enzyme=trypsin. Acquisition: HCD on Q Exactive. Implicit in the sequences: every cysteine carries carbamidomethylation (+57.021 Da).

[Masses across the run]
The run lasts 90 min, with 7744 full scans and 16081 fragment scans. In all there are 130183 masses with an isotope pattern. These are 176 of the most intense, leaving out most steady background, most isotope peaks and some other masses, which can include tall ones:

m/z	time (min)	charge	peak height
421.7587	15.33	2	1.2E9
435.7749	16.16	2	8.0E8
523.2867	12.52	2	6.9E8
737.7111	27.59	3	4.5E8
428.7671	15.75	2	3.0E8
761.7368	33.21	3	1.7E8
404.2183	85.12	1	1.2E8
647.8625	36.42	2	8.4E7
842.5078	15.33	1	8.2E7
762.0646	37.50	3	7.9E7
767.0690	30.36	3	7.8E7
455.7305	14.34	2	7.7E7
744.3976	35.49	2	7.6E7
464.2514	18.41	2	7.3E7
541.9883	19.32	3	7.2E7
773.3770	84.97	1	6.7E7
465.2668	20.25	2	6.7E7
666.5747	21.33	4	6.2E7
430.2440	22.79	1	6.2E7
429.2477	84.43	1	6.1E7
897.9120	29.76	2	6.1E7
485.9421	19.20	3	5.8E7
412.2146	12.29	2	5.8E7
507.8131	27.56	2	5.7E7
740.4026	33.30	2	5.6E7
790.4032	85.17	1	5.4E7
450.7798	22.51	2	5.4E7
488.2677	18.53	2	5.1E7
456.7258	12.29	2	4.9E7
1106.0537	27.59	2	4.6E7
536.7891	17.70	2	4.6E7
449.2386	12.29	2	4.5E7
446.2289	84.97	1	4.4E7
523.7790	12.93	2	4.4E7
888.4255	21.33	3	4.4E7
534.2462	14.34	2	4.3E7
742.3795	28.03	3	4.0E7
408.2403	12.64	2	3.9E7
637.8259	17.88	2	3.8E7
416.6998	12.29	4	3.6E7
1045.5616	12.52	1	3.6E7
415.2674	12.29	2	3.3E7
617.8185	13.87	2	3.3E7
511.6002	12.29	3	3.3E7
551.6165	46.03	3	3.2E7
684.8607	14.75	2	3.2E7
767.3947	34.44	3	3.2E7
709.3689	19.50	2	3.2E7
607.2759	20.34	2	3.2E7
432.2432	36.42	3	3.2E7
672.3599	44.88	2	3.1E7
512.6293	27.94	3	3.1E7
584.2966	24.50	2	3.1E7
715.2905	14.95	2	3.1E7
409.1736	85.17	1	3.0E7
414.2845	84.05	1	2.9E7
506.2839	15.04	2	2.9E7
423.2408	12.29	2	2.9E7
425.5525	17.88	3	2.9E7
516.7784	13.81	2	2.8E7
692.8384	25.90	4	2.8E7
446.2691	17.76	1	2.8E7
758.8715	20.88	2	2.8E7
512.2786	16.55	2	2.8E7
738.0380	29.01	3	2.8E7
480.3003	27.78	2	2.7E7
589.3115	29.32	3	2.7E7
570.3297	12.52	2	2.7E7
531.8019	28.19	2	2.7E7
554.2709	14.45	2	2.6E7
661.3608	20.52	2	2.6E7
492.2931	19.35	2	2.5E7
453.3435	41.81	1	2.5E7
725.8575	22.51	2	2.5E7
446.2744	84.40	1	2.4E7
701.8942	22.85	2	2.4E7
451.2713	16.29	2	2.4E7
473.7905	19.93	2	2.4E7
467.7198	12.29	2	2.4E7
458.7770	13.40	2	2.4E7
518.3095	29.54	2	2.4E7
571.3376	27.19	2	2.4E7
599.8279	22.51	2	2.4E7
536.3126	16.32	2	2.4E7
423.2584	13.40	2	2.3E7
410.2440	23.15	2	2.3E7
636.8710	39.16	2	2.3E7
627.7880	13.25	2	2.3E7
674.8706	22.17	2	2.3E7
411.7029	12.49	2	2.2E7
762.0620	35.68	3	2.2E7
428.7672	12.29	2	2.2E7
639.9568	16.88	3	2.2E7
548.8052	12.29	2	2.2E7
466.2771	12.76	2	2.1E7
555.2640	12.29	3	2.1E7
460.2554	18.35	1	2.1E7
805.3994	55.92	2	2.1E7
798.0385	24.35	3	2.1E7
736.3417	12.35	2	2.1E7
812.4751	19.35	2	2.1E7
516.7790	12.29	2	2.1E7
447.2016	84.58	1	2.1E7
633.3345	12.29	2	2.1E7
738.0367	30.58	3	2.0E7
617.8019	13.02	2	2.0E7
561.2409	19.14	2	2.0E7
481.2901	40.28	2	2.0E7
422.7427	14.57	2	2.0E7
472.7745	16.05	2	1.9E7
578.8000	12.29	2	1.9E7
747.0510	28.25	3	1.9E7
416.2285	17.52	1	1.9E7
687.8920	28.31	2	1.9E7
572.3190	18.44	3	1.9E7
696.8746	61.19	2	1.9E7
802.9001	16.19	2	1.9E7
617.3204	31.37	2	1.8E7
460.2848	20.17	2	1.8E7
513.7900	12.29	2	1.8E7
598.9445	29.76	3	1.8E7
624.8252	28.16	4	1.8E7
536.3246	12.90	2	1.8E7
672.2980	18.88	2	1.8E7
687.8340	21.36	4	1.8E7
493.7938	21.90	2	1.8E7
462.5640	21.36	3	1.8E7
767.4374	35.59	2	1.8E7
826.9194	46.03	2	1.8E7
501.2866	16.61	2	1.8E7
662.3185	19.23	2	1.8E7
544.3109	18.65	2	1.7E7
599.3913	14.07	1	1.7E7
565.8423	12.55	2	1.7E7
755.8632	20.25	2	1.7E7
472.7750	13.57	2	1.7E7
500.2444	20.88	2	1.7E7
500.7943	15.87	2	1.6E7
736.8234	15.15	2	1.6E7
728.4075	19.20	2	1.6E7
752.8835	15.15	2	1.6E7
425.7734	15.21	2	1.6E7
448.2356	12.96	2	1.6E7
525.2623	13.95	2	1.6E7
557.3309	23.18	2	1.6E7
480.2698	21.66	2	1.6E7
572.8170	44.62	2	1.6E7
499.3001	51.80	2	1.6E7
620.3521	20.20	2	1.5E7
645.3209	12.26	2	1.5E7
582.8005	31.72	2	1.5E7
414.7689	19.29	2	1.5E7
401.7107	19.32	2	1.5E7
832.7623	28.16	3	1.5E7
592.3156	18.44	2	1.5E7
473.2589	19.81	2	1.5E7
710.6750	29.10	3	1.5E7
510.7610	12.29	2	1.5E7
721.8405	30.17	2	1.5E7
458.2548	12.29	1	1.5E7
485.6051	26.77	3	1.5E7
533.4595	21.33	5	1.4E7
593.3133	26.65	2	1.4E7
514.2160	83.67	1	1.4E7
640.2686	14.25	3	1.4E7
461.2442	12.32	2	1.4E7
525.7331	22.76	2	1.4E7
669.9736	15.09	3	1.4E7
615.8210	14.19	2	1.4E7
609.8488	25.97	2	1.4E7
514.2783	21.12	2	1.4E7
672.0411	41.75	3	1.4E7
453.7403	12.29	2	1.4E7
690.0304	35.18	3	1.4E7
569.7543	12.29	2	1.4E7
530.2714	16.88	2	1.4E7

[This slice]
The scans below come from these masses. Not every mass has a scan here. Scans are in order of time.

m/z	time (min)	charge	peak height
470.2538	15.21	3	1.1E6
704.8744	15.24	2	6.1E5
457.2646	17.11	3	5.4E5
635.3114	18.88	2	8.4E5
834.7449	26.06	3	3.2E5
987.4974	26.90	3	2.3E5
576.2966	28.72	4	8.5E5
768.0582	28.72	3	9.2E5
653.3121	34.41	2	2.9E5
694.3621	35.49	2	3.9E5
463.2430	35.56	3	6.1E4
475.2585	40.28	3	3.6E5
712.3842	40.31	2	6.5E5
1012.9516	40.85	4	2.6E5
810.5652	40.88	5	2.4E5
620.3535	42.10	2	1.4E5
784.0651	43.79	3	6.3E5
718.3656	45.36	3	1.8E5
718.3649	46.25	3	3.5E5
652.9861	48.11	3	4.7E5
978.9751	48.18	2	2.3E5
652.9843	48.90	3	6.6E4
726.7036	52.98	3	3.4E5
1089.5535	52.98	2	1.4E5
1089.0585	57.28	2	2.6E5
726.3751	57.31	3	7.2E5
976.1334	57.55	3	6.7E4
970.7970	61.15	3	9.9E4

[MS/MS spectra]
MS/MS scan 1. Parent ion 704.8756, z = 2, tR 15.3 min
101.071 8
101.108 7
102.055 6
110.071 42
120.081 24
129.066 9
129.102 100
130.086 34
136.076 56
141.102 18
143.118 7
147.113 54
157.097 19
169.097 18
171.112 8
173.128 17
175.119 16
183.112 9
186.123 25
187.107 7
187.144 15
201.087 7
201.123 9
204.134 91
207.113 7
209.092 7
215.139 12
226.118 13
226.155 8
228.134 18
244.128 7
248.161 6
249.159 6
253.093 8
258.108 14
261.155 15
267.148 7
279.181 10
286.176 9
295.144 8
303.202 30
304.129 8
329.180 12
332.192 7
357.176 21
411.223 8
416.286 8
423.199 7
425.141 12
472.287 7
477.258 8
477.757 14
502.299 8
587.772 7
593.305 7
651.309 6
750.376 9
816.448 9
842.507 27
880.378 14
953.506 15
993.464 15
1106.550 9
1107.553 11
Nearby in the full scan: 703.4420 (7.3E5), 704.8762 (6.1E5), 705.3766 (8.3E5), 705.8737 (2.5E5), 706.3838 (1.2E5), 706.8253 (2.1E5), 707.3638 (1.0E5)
Ions assigned:
147.113,y1
204.134,y2
303.202,y3
416.286,y4
816.448,y8
953.506,y9
477.258,y9^2+
157.097,b2
228.134,b3
357.176,b4
593.305,b6
880.378,b9
993.464,b10
1106.550,b11
130.086,y1-NH3
186.123,y2-H2O
187.107,y2-NH3
286.176,y3-NH3
129.102,a2
329.180,a4
101.071,internal-GA-CO
129.066,internal-GA
201.087,internal-AE
253.093,internal-HD
258.108,internal-GAE
425.141,internal-HDGD
101.108,imm K
102.055,imm E
110.071,imm H
1107.553,b11 iso1
Proposed peptide: VGAEVHDGDILVGK, probability 99%

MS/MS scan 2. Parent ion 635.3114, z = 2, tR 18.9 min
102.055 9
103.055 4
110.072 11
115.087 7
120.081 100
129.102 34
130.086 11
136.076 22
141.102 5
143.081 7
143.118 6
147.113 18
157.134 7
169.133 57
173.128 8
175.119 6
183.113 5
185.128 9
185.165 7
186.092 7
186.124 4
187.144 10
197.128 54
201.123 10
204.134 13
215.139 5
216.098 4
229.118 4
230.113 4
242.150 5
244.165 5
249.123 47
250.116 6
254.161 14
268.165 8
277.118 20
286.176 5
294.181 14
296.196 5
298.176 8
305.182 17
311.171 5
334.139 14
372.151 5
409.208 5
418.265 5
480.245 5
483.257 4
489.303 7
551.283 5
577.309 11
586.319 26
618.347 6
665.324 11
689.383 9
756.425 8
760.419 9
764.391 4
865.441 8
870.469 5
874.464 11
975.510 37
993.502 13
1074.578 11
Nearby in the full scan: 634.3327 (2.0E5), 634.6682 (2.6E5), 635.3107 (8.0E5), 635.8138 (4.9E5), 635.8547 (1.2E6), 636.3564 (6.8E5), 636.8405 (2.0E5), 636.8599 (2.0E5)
Ions assigned:
147.113,y1
294.181,y2
409.208,y3
480.245,y4
551.283,y5
665.324,y6
764.391,y7
865.441,y8
993.502,y10
277.118,b2
334.139,b3
129.102,y1-H2O
130.086,y1-NH3
249.123,a2
230.113,internal-GAT
372.151,internal-NAAD
102.055,imm E
120.081,imm F
Proposed peptide: FEGATVNAADFK, probability 99%
Likely interfering peptide: VPVTNAAEALTGK [z=2] - b2 197.128, y2 204.134, b3 296.196, y3 305.182, y4 418.265, y5 489.303, y6 618.347, y7 689.383, y8 760.419, y9 874.464, y10 975.510, y11 1074.578

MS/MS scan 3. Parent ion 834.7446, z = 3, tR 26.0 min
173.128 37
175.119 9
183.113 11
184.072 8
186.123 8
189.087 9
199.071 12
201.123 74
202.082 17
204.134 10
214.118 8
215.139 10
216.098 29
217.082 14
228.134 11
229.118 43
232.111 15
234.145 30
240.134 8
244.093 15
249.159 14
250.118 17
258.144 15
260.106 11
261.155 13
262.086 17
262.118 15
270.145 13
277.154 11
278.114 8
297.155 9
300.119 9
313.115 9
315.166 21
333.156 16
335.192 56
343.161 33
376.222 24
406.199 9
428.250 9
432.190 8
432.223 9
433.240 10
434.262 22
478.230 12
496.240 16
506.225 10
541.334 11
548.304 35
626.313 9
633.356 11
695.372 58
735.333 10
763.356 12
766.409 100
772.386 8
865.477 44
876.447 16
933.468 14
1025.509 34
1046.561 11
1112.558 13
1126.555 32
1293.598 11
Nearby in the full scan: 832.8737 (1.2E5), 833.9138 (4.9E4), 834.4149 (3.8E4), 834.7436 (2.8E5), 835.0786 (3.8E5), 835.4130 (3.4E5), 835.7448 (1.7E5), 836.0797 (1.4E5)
Ions assigned:
234.145,y2
335.192,y3
434.262,y4
548.304,y5
695.372,y6
766.409,y7
865.477,y8
433.240,y8^2+
1025.509,y9
1126.555,y10
229.118,b2
343.161,b3
506.225,b4
763.356,b6
876.447,b7
933.468,b8
201.123,a2
315.166,a3
478.230,a4
184.072,internal-NS-H2O
186.123,internal-NV-CO
189.087,internal-TS
199.071,internal-SE-H2O
202.082,internal-NS
214.118,internal-NV
216.098,internal-EN-CO
217.082,internal-SE
228.134,internal-LN
232.111,internal-CV-CO
240.134,internal-KE-H2O
244.093,internal-EN
250.118,internal-NY-CO
258.144,internal-KE
260.106,internal-CV
262.086,internal-TC
262.118,internal-FN
278.114,internal-NY
333.156,internal-AFN
428.250,internal-KELG
432.190,internal-TCVA
432.223,internal-VAFN
Proposed peptide: VENYKELGLNSETCVAFNVTSK, probability 99%

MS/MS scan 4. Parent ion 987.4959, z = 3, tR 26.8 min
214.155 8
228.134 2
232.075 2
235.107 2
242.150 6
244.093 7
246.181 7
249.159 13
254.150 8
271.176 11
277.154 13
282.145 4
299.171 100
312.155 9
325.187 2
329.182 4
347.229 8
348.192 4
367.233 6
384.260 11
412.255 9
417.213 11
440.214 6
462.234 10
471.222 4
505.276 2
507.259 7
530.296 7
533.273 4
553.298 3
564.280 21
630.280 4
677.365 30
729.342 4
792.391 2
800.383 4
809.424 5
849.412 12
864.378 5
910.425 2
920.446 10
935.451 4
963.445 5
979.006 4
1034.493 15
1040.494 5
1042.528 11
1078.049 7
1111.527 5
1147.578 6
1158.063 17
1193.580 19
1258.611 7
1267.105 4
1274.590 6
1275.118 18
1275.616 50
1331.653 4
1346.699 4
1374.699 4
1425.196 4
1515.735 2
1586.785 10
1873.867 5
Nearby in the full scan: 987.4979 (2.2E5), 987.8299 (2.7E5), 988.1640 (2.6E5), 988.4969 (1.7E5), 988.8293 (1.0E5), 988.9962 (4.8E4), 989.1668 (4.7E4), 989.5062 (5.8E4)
Ions assigned:
246.181,y2
347.229,y3
507.259,y4
564.280,y5
677.365,y6
792.391,y7
849.412,y8
920.446,y9
1034.493,y10
1147.578,y11
1586.785,y15
1042.528,y20^2+
1078.049,y21^2+
1158.063,y22^2+
1193.580,y23^2+
1275.118,y24^2+
1331.653,y25^2+
299.171,b3
412.255,b4
1275.616,b12
1374.699,b13
282.145,b3-NH3
271.176,a3
384.260,a4
1346.699,a13
214.155,internal-QI-CO
228.134,internal-LN
232.075,internal-AC
235.107,internal-YA
242.150,internal-QI
244.093,internal-DQ
249.159,internal-IY-CO
277.154,internal-IY
312.155,internal-PVD
348.192,internal-IYA
440.214,internal-PVDQ
462.234,internal-GQIY
471.222,internal-DQLN
553.298,internal-PVDQL
Proposed peptide: IGQIYACAGANRVPVDQLNAGDIGCTVK, probability 99%

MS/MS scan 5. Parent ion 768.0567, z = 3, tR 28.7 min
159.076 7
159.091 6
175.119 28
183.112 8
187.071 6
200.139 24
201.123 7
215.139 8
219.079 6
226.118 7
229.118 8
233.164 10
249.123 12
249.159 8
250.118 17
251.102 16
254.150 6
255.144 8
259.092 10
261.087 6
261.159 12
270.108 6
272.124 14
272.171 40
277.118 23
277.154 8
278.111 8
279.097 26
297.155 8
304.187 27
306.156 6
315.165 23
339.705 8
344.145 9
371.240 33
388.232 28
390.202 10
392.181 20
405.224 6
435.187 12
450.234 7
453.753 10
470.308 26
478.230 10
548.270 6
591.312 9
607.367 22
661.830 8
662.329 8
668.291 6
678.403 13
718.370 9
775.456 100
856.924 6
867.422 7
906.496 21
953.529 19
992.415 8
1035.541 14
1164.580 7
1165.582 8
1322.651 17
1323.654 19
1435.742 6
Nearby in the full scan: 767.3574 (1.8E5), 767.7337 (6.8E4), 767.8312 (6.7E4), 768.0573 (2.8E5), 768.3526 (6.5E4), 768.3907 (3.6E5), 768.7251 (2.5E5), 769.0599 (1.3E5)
Ions assigned:
175.119,y1
272.171,y2
371.240,y3
470.308,y4
607.367,y5
304.187,y5^2+
678.403,y6
339.705,y6^2+
775.456,y7
388.232,y7^2+
906.496,y8
453.753,y8^2+
1035.541,y9
1164.580,y10
1322.651,y12
661.830,y12^2+
1435.742,y13
718.370,y13^2+
200.139,b2
315.165,b3
478.230,b4
591.312,b5
867.422,b7
255.144,y2-NH3
183.112,b2-NH3
297.155,b3-H2O
450.234,a4
159.076,internal-GT
233.164,internal-LF-CO
249.123,internal-FE-CO
249.159,internal-YL-CO
251.102,internal-DY-CO
259.092,internal-EE
261.159,internal-LF
277.118,internal-FE
277.154,internal-YL
279.097,internal-DY
306.156,internal-PAH
390.202,internal-LFE
392.181,internal-DYL
405.224,internal-PAHV
662.329,y12^2+ iso1
1165.582,y10 iso1
1323.654,y12 iso1
Proposed peptide: AKDYLFEIGTEEMPAHVVPR, probability 99%

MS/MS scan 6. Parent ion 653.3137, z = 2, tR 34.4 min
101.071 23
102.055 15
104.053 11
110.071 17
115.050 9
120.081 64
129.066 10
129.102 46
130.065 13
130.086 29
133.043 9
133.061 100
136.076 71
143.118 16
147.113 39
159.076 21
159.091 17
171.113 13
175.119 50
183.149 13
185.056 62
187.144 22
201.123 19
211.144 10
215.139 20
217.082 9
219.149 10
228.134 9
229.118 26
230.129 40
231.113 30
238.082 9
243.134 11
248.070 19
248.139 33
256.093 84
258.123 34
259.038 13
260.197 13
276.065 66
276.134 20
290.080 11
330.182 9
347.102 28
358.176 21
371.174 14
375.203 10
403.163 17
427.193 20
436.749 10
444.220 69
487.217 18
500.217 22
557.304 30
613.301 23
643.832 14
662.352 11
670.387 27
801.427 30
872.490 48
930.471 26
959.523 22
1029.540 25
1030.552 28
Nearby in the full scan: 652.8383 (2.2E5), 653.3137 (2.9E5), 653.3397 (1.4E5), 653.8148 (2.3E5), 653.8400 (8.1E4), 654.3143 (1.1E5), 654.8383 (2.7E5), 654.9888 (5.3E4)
Ions assigned:
147.113,y1
260.197,y2
662.352,y5
872.490,y7
436.749,y7^2+
959.523,y8
1030.552,y9
276.065,b2
347.102,b3
129.102,y1-H2O
130.086,y1-NH3
248.070,a2
102.055,imm E
133.043,imm C(cam)
Proposed peptide: DCASPLCELIK, probability 99%
Likely interfering peptide: QFVEMLLPGDR [z=2] - y1 175.119, b2 276.134, b3 375.203, y4 444.220, y5 557.304, y6 670.387, y7 801.427, y8 930.471, y9 1029.540

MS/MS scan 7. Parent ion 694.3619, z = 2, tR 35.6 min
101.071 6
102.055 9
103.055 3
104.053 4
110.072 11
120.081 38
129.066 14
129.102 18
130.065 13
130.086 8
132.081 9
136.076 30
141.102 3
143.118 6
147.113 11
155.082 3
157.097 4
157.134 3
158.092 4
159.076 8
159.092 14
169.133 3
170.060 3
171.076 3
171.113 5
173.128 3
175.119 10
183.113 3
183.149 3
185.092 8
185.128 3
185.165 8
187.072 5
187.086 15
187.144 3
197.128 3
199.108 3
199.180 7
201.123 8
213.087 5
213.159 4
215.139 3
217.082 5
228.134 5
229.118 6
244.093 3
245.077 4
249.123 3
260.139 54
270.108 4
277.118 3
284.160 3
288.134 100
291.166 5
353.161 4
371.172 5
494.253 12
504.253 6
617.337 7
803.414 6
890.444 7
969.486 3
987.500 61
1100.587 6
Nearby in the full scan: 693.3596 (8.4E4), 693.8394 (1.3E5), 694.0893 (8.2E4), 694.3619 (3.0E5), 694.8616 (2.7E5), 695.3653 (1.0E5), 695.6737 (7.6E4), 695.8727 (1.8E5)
Ions assigned:
175.119,y1
504.253,y4
617.337,y5
803.414,y6
890.444,y7
987.500,y8
494.253,y8^2+
1100.587,y9
288.134,b2
158.092,y1-NH3
969.486,y8-H2O
260.139,a2
157.097,internal-PS-CO
185.092,internal-PS
353.161,internal-PSW-H2O
371.172,internal-PSW
101.071,imm Q
159.092,imm W
Proposed peptide: TWIPSWIQSNR, probability 99%

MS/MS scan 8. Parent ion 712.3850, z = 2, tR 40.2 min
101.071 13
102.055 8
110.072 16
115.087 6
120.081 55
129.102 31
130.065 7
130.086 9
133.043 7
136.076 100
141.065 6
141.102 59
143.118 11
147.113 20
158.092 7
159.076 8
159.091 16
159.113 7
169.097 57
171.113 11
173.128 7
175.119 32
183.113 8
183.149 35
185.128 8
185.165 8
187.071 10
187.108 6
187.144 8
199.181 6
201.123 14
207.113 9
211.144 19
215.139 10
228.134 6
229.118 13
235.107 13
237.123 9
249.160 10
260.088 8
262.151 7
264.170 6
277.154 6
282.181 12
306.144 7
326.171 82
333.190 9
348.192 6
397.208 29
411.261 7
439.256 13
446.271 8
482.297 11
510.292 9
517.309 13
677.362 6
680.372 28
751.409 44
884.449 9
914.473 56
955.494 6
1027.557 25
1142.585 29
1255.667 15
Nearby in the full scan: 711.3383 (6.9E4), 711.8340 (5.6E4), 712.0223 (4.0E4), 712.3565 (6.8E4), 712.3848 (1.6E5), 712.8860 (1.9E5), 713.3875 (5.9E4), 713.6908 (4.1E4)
Ions assigned:
175.119,y1
262.151,y2
333.190,y3
446.271,y4
517.309,y5
680.372,y6
751.409,y7
914.473,y8
1027.557,y9
1142.585,y10
1255.667,y11
169.097,b2
282.181,b3
397.208,b4
510.292,b5
158.092,y1-NH3
264.170,b3-H2O
141.102,a2
482.297,a5
141.065,internal-AS-H2O
159.076,internal-AS
183.149,internal-PL-CO
185.128,internal-AL
201.123,internal-LD-CO
207.113,internal-YA-CO
211.144,internal-PL
229.118,internal-LD
235.107,internal-YA
249.160,internal-LY-CO
277.154,internal-LY
306.144,internal-AYA
326.171,internal-PLD
348.192,internal-LYA
439.256,internal-PLDL
136.076,imm Y
Proposed peptide: APLDLYAYALASR, probability 99%

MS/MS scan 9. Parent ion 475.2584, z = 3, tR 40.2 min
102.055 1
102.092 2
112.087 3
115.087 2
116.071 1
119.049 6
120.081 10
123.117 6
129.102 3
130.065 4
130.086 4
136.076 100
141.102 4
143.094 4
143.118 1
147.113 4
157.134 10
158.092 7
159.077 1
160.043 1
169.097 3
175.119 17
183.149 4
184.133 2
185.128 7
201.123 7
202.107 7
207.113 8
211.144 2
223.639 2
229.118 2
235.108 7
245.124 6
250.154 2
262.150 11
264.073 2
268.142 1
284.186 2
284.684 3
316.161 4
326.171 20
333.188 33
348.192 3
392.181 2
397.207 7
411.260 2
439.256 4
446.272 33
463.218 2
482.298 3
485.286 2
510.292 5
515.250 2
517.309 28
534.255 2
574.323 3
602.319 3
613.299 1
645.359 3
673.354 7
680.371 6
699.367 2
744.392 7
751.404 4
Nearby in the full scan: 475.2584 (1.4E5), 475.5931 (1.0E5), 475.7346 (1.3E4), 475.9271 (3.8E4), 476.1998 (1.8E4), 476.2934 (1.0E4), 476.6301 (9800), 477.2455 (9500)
The same neutral mass as scan 8, in a different charge state and at about the same time. Shared peaks include that scan's b5, y1, y2, y3, y4, y5, y6 and y7.
Ions assigned:
175.119,y1
262.150,y2
333.188,y3
446.272,y4
223.639,y4^2+
517.309,y5
680.371,y6
751.404,y7
169.097,b2
397.207,b4
510.292,b5
673.354,b6
744.392,b7
158.092,y1-NH3
245.124,y2-NH3
316.161,y3-NH3
250.154,y5-H2O^2+
141.102,a2
482.298,a5
645.359,a6
157.134,internal-AL-CO
159.077,internal-AS
183.149,internal-PL-CO
185.128,internal-AL
201.123,internal-LD-CO
207.113,internal-YA-CO
211.144,internal-PL
229.118,internal-LD
235.108,internal-YA
326.171,internal-PLD
348.192,internal-LYA
392.181,internal-DLY
439.256,internal-PLDL
463.218,internal-DLYA
602.319,internal-PLDLY
112.087,imm R-NH3
136.076,imm Y
Proposed peptide: APLDLYAYALASR, probability 99%

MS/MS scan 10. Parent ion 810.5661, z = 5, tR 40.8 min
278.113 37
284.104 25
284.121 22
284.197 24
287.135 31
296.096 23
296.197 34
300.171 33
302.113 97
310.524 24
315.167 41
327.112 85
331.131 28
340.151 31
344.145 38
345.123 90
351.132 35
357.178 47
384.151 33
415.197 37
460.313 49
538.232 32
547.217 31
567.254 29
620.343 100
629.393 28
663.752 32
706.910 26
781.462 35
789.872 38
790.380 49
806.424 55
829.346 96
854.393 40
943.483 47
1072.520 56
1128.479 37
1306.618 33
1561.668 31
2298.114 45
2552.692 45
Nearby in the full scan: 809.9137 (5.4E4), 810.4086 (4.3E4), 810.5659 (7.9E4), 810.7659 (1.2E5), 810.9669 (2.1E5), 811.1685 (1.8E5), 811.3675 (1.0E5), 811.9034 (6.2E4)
Ions assigned:
460.313,y4
620.343,y5
806.424,y6
943.483,y7
315.167,y7^3+
1072.520,y8
1306.618,y10
789.872,y13^2+
854.393,y14^2+
287.135,b3
1128.479,b10
829.346,b14^2+
327.112,internal-PCS-H2O
344.145,internal-LDD
345.123,internal-PCS
357.178,internal-NIE
415.197,internal-DWL
790.380,y13^2+ iso1
Proposed peptide: AQSSCHDKVDWLDDPCSLNIESANYAEHWCSLLK, probability 90%

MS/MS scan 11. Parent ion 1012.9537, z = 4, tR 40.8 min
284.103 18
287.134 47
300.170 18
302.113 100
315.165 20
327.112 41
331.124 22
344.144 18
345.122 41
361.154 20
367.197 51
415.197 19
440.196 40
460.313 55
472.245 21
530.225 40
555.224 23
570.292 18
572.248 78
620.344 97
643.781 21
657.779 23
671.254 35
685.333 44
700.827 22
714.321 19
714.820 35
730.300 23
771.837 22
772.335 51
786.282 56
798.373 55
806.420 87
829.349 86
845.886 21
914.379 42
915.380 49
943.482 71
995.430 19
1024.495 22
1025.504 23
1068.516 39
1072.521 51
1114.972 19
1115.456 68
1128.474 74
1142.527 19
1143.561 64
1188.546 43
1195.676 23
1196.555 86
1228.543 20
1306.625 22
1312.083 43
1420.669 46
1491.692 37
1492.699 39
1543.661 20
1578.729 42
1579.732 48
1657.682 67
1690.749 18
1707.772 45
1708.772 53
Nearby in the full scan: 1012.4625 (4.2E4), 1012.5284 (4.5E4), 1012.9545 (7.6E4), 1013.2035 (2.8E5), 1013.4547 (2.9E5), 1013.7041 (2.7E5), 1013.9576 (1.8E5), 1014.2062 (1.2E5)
Same neutral mass as scan 10, at another charge and at about the same time. Shared peaks include that scan's b14^2+, y4, y5, y6, y7, y7^3+, y8 and y10.
Ions assigned:
460.313,y4
620.344,y5
806.420,y6
943.482,y7
472.245,y7^2+
315.165,y7^3+
1072.521,y8
1143.561,y9
1306.625,y10
1420.669,y11
1491.692,y12
1578.729,y13
1707.772,y14
1024.495,y17^2+
1196.555,y20^2+
287.134,b3
671.254,b6
786.282,b7
914.379,b8
1128.474,b10
657.779,b11^2+
714.321,b12^2+
771.837,b13^2+
1657.682,b14
829.349,b14^2+
1114.972,b19^2+
1690.749,y14-NH3
845.886,y14-NH3^2+
995.430,b9-H2O
300.170,internal-WL
302.113,internal-DW
327.112,internal-PCS-H2O
344.144,internal-LDD
345.122,internal-PCS
361.154,internal-CSL
415.197,internal-DWL
530.225,internal-DWLD
572.248,internal-PCSLN
685.333,internal-PCSLNI
915.380,b8 iso1
1492.699,y12 iso1
1579.732,y13 iso1
1708.772,y14 iso1
Proposed peptide: AQSSCHDKVDWLDDPCSLNIESANYAEHWCSLLK, probability 99%

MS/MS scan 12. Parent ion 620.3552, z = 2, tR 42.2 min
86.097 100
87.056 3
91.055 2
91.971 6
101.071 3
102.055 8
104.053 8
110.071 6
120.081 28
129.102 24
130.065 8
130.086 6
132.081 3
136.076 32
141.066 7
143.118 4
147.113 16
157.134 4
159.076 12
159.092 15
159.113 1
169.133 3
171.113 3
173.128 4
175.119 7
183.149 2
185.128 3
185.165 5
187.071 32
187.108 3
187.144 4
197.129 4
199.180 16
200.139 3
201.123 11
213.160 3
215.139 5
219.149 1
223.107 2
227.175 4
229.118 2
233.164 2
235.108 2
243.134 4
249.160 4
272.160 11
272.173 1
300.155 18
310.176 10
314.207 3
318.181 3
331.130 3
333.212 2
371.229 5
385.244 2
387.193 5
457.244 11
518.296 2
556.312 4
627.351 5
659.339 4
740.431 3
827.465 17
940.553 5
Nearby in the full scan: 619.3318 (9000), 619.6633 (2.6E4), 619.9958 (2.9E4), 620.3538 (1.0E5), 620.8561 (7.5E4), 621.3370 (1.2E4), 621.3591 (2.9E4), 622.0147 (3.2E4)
Ions assigned:
147.113,y1
310.176,y2
457.244,y3
556.312,y4
627.351,y5
740.431,y6
827.465,y7
940.553,y8
187.071,b2
300.155,b3
129.102,y1-H2O
130.086,y1-NH3
159.076,a2
272.160,a3
143.118,internal-AV-CO
157.134,internal-LA-CO
171.113,internal-AV
173.128,internal-IS-CO
185.128,internal-LA
199.180,internal-LI-CO
201.123,internal-IS
215.139,internal-EL-CO
227.175,internal-LI
243.134,internal-EL
314.207,internal-LIS
318.181,internal-AVF
371.229,internal-SLAV
385.244,internal-ISLA
86.097,imm L/I
102.055,imm E
120.081,imm F
136.076,imm Y
Proposed peptide: GELISLAVFYK, probability 99%

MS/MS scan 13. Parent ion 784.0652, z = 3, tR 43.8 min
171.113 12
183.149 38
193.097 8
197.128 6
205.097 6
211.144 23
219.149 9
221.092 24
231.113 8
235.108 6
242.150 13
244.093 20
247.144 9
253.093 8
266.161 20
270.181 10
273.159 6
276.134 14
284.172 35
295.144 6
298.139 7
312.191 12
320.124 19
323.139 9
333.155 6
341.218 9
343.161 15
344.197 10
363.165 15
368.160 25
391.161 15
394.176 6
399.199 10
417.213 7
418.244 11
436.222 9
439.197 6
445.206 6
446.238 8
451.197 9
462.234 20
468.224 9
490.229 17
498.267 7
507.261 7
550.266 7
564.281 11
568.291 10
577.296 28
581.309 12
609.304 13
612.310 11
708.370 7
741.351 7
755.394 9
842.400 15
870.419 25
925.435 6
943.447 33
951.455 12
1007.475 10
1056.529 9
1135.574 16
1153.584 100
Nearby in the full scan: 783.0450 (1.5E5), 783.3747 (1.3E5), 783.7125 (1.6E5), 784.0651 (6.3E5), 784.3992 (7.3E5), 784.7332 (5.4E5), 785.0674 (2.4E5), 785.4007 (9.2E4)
Ions assigned:
284.172,y2
399.199,y3
498.267,y4
612.310,y5
741.351,y6
842.400,y7
943.447,y8
1056.529,y9
1153.584,y10
577.296,y10^2+
221.092,b2
368.160,b3
439.197,b4
609.304,b6
708.370,b7
951.455,b10
266.161,y2-H2O
925.435,y8-H2O
1135.574,y10-H2O
568.291,y10-H2O^2+
193.097,a2
581.309,a6
171.113,internal-GL
183.149,internal-PL-CO
197.128,internal-VP
205.097,internal-GF
211.144,internal-PL
219.149,internal-FV-CO
242.150,internal-AGL
244.093,internal-EN
247.144,internal-FV
253.093,internal-DH
270.181,internal-GLV
276.134,internal-GFA
312.191,internal-PLT
320.124,internal-GDF
333.155,internal-GFAG
341.218,internal-AGLV
343.161,internal-ENV
344.197,internal-FVP
391.161,internal-AGDF
Proposed peptide: YGFAGLVAGDFVPLTTENVDHK, probability 99%

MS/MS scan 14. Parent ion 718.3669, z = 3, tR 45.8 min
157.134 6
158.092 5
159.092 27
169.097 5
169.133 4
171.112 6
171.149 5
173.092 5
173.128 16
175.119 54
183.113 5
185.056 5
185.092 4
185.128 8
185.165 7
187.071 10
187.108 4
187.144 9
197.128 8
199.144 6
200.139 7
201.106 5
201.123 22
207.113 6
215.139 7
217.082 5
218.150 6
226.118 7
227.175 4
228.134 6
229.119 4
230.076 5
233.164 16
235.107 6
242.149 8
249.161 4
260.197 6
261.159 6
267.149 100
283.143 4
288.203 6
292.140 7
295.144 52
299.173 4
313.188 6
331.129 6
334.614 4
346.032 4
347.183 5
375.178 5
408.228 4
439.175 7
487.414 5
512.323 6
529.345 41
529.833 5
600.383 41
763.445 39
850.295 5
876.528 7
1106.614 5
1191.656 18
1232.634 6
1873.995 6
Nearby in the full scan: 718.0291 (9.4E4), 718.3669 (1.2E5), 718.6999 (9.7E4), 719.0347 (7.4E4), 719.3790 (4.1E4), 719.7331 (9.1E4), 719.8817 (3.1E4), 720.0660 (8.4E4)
Ions assigned:
175.119,y1
288.203,y2
529.345,y5
600.383,y6
763.445,y7
876.528,y8
1191.656,y11
295.144,b2
408.228,b3
158.092,y1-NH3
512.323,y5-NH3
267.149,a2
157.134,internal-LA-CO
171.112,internal-GL
185.092,internal-SP
185.128,internal-LA
201.123,internal-LD-CO
207.113,internal-YA-CO
229.119,internal-LD
233.164,internal-FL-CO
235.107,internal-YA
242.149,internal-AGL
261.159,internal-FL
292.140,internal-PGH
313.188,internal-AGLA
439.175,internal-PGHM[Oxidation]
Proposed peptide: FFLDPGHM[Oxidation]SPMLYAGLALR isolated at M+1, probability 90%

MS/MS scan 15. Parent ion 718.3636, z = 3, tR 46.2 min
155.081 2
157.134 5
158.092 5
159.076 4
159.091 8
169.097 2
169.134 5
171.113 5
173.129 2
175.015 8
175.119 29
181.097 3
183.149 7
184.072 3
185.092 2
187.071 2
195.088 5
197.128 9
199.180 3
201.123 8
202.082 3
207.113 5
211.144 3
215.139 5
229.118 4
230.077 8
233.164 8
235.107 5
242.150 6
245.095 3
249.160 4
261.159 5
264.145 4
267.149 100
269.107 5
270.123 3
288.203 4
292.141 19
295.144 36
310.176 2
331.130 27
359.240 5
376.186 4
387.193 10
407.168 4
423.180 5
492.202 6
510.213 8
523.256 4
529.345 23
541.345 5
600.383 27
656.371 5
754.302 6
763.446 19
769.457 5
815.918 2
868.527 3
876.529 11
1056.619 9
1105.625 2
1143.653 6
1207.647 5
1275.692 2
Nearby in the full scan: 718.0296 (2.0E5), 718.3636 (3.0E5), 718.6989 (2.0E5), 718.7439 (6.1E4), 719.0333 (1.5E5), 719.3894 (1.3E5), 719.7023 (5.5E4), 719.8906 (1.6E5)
Ions assigned:
175.119,y1
288.203,y2
359.240,y3
529.345,y5
600.383,y6
763.446,y7
876.529,y8
1207.647,y11
295.144,b2
523.256,b4
158.092,y1-NH3
1056.619,y10-CH4SO
1143.653,y11-CH4SO
267.149,a2
155.081,internal-PG
171.113,internal-GL
185.092,internal-SP
195.088,internal-GH
201.123,internal-LD-CO
207.113,internal-YA-CO
229.118,internal-LD
233.164,internal-FL-CO
235.107,internal-YA
242.150,internal-AGL
245.095,internal-PM[Oxidation]
261.159,internal-FL
269.107,internal-HM
292.141,internal-PGH
376.186,internal-FLD
407.168,internal-DPGH
423.180,internal-PGHM
510.213,internal-PGHMS
Proposed peptide: FFLDPGHMSPM[Oxidation]LYAGLALR isolated at M+1, probability 90%; FFLDPGHM[Oxidation]SPMLYAGLALR isolated at M+1, probability 5%

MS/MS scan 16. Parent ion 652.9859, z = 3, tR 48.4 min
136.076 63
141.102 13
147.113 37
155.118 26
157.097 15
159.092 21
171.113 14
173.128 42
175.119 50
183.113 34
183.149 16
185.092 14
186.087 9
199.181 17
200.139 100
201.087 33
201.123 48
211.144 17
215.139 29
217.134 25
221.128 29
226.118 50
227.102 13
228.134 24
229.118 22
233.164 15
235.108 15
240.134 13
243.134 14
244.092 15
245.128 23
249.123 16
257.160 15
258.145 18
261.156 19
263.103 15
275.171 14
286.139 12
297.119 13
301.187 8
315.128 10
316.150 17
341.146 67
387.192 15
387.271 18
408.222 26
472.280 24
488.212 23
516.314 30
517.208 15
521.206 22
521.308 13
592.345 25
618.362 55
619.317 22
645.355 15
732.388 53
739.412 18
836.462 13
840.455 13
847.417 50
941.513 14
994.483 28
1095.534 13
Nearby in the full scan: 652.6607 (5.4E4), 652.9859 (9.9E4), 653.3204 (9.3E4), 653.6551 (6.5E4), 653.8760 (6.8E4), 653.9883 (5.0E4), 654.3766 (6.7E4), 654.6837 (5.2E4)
Ions assigned:
175.119,y1
387.271,y3
516.314,y4
645.355,y5
732.388,y6
847.417,y7
994.483,y8
1095.534,y9
228.134,b2
257.160,y2-NH3
200.139,a2
341.146,internal-PQD
488.212,internal-PQDF
Proposed peptide: NIPQDFFTFDSEEIVR, probability 99%

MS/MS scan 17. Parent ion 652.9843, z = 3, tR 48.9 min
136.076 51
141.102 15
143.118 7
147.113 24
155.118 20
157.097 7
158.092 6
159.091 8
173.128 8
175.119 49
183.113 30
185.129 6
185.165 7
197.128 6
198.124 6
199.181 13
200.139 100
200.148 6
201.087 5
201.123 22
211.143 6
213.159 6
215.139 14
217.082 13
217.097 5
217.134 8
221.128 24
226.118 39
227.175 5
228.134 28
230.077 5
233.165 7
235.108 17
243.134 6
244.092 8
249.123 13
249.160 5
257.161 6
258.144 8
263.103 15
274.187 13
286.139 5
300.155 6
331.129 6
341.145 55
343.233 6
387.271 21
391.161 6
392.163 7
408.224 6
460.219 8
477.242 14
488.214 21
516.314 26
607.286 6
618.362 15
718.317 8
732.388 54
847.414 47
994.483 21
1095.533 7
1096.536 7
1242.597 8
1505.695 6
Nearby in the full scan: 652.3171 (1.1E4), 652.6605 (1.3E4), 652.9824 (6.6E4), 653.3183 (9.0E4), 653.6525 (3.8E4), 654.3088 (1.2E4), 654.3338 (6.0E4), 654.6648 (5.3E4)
The same precursor as scan 16 and at about the same time. Shared peaks include scan 16's b2, y1, y3, y4, y6, y7, y8 and y9.
Ions assigned:
175.119,y1
274.187,y2
387.271,y3
516.314,y4
732.388,y6
847.414,y7
994.483,y8
1095.533,y9
1242.597,y10
228.134,b2
158.092,y1-NH3
257.161,y2-NH3
200.139,a2
341.145,internal-PQD
391.161,internal-QDF
488.214,internal-PQDF
1096.536,y9 iso1
Proposed peptide: NIPQDFFTFDSEEIVR, probability 99%

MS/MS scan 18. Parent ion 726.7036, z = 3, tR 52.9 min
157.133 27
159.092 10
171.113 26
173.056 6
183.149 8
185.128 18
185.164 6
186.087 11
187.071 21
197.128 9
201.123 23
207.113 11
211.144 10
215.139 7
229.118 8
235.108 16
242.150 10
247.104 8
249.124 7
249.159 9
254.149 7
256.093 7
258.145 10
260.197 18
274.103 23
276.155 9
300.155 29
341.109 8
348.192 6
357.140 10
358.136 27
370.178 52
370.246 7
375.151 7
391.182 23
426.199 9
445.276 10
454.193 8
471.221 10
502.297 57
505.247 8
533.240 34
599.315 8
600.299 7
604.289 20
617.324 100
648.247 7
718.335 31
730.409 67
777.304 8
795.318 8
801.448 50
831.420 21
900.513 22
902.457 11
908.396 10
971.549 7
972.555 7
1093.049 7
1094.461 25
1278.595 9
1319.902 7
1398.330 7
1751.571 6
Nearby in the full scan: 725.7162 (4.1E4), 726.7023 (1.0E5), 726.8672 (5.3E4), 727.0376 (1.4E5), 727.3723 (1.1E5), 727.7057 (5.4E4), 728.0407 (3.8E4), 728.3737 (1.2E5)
Ions assigned:
260.197,y2
445.276,y4
502.297,y5
617.324,y6
730.409,y7
801.448,y8
900.513,y9
971.549,y10
274.103,b3
375.151,b4
648.247,b7
795.318,b8
908.396,b9
1094.461,b11
1278.595,b13
370.246,y3-H2O
600.299,y6-NH3
256.093,b3-H2O
357.140,b4-H2O
777.304,b8-H2O
157.133,internal-IA-CO
171.113,internal-AV
173.056,internal-GD
185.128,internal-IA
186.087,internal-GQ
187.071,internal-GE
201.123,internal-DL-CO
229.118,internal-DL
242.150,internal-QL
249.124,internal-TF
300.155,internal-IAD
358.136,internal-N[Deamidated]GGQ
972.555,y10 iso1
Proposed peptide: SGETGDTFIADLAVAIN[Deamidated]GGQLK, probability 99%

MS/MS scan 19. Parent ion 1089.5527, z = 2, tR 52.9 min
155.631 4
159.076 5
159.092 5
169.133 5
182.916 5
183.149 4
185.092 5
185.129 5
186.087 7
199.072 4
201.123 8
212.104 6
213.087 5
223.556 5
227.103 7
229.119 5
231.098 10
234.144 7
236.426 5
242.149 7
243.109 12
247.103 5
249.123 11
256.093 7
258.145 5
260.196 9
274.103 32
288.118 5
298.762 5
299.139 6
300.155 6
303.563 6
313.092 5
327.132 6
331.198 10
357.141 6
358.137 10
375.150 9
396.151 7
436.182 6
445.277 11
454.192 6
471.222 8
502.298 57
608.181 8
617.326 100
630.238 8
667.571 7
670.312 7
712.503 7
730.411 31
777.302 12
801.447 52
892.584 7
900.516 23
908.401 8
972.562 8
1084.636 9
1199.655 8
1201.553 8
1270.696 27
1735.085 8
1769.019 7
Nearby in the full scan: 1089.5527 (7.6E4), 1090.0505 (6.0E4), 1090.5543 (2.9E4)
The same neutral mass as scan 18, in a different charge state and at about the same time. Shared peaks include scan 18's b9, y2, y4, y5, y6, y7, y8 and y9.
Ions assigned:
260.196,y2
445.277,y4
502.298,y5
617.326,y6
730.411,y7
801.447,y8
900.516,y9
1084.636,y11
1199.655,y12
1270.696,y13
274.103,b3
375.150,b4
908.401,b9
256.093,b3-H2O
357.141,b4-H2O
630.238,b7-H2O
777.302,b8-H2O
159.076,internal-TG
185.129,internal-IA
186.087,internal-GQ
201.123,internal-DL-CO
213.087,internal-ET-H2O
229.119,internal-DL
231.098,internal-ET
242.149,internal-QL
243.109,internal-GGQ
249.123,internal-TF
288.118,internal-GET
300.155,internal-IAD
358.137,internal-N[Deamidated]GGQ
Proposed peptide: SGETGDTFIADLAVAIN[Deamidated]GGQLK, probability 99%

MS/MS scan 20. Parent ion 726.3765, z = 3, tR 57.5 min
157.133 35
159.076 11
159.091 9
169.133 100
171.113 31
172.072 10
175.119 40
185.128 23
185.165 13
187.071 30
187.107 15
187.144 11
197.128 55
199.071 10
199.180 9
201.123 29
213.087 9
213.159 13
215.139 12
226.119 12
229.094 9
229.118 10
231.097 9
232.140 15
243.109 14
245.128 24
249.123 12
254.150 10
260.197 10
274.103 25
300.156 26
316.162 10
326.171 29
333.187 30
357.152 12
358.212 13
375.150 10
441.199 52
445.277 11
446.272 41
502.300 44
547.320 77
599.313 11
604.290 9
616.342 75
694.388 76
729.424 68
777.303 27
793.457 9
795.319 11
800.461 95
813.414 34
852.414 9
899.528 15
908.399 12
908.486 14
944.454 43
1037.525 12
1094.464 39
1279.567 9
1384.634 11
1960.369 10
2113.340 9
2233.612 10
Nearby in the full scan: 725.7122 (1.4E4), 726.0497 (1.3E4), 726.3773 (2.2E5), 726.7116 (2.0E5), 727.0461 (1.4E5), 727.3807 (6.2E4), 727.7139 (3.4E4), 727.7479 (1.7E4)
Against scan 18, the neutral mass is about 0.98 Da lighter. Recurring here: that scan's b3, b4, b8, b9, b11, y2, y4 and y5. Moved by the same mass: that scan's y6 to 616.342, y7 to 729.424, y8 to 800.461, y9 to 899.528.
Ions assigned:
260.197,y2
445.277,y4
502.300,y5
616.342,y6
729.424,y7
800.461,y8
899.528,y9
274.103,b3
375.150,b4
795.319,b8
908.399,b9
1094.464,b11
599.313,y6-NH3
777.303,b8-H2O
229.094,internal-NGG
243.109,internal-GGQ
300.156,internal-IAD
357.152,internal-NGGQ
Proposed peptide: SGETGDTFIADLAVAINGGQLK, probability 99%

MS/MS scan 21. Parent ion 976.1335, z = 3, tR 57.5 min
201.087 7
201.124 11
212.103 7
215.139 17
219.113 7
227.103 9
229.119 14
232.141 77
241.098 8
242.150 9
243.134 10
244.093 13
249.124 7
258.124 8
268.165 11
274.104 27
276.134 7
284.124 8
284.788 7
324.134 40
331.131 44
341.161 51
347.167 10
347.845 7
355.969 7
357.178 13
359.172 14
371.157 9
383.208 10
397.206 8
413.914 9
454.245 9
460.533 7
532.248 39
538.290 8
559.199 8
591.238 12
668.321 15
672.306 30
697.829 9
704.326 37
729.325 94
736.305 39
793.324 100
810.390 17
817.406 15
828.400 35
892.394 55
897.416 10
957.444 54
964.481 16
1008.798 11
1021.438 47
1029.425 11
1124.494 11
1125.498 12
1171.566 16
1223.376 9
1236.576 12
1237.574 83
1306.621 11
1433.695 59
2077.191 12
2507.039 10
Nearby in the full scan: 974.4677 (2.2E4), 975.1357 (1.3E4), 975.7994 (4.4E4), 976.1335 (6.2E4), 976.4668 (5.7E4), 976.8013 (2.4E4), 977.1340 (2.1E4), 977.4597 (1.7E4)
Ions assigned:
232.141,y2
347.167,y3
532.248,y5
736.305,y7
793.324,y8
892.394,y9
1021.438,y10
704.326,b6
817.406,b7
964.481,b8
1237.574,b11
1433.695,b13
672.306,y7-CH4SO
729.325,y8-CH4SO
828.400,y9-CH4SO
957.444,y10-CH4SO
1171.566,y12-CH4SO
201.124,internal-EV-CO
215.139,internal-TL
229.119,internal-EV
243.134,internal-EL
244.093,internal-NE
249.124,internal-FT
258.124,internal-WA
274.104,internal-TGD
341.161,internal-WAT-H2O
357.178,internal-NEL
359.172,internal-WAT
371.157,internal-TGDP
383.208,internal-PVW
454.245,internal-PVWA
591.238,internal-PSYNE
Proposed peptide: IPSYNELFTGDPVWATLEVGGM[Oxidation]GQDGR isolated at M+1, probability 99%

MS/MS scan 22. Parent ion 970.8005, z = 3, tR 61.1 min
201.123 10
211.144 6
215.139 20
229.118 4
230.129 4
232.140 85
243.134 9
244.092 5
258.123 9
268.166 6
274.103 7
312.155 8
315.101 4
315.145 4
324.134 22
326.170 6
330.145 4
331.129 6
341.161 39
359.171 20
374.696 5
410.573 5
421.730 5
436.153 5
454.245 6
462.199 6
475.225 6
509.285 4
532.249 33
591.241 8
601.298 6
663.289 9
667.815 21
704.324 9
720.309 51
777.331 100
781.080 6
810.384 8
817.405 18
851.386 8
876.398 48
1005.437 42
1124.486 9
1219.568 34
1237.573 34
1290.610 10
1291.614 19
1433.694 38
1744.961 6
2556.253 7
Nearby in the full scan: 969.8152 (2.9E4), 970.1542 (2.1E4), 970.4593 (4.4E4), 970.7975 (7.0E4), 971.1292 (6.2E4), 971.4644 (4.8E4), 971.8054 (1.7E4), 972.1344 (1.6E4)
Ions assigned:
232.140,y2
475.225,y4
532.249,y5
663.289,y6
720.309,y7
777.331,y8
876.398,y9
1005.437,y10
1219.568,y12
1290.610,y13
211.144,b2
704.324,b6
817.405,b7
1237.573,b11
1433.694,b13
201.123,internal-EV-CO
215.139,internal-TL
229.118,internal-EV
230.129,internal-WA-CO
243.134,internal-EL
244.092,internal-NE
258.123,internal-WA
274.103,internal-TGD
312.155,internal-DPV
341.161,internal-WAT-H2O
359.171,internal-WAT
454.245,internal-PVWA
462.199,internal-PSYN
591.241,internal-PSYNE
1291.614,y13 iso1
Proposed peptide: IPSYNELFTGDPVWATLEVGGMGQDGR isolated at M+1, probability 99%

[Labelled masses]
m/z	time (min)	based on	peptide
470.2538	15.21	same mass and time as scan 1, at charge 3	VGAEVHDGDILVGK
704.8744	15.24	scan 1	VGAEVHDGDILVGK
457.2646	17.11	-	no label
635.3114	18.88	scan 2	FEGATVNAADFK
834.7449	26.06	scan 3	VENYKELGLNSETCVAFNVTSK
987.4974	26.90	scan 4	IGQIYACAGANRVPVDQLNAGDIGCTVK
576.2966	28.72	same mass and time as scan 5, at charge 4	AKDYLFEIGTEEMPAHVVPR
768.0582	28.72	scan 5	AKDYLFEIGTEEMPAHVVPR
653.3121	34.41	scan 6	DCASPLCELIK
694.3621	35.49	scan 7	TWIPSWIQSNR
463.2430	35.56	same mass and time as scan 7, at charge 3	TWIPSWIQSNR
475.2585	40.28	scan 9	APLDLYAYALASR
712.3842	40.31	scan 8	APLDLYAYALASR
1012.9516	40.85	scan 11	AQSSCHDKVDWLDDPCSLNIESANYAEHWCSLLK
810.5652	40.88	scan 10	AQSSCHDKVDWLDDPCSLNIESANYAEHWCSLLK
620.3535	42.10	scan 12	GELISLAVFYK
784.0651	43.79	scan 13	YGFAGLVAGDFVPLTTENVDHK
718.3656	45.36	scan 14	FFLDPGHM[Oxidation]SPMLYAGLALR isolated at M+1
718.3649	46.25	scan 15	FFLDPGHMSPM[Oxidation]LYAGLALR isolated at M+1 (site uncertain)
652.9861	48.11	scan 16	NIPQDFFTFDSEEIVR
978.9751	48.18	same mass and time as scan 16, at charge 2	NIPQDFFTFDSEEIVR
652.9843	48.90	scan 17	NIPQDFFTFDSEEIVR
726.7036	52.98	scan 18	SGETGDTFIADLAVAIN[Deamidated]GGQLK
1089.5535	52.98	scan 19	SGETGDTFIADLAVAIN[Deamidated]GGQLK
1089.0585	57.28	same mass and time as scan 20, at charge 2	SGETGDTFIADLAVAINGGQLK
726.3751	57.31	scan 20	SGETGDTFIADLAVAINGGQLK
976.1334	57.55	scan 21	IPSYNELFTGDPVWATLEVGGM[Oxidation]GQDGR isolated at M+1
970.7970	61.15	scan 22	IPSYNELFTGDPVWATLEVGGMGQDGR isolated at M+1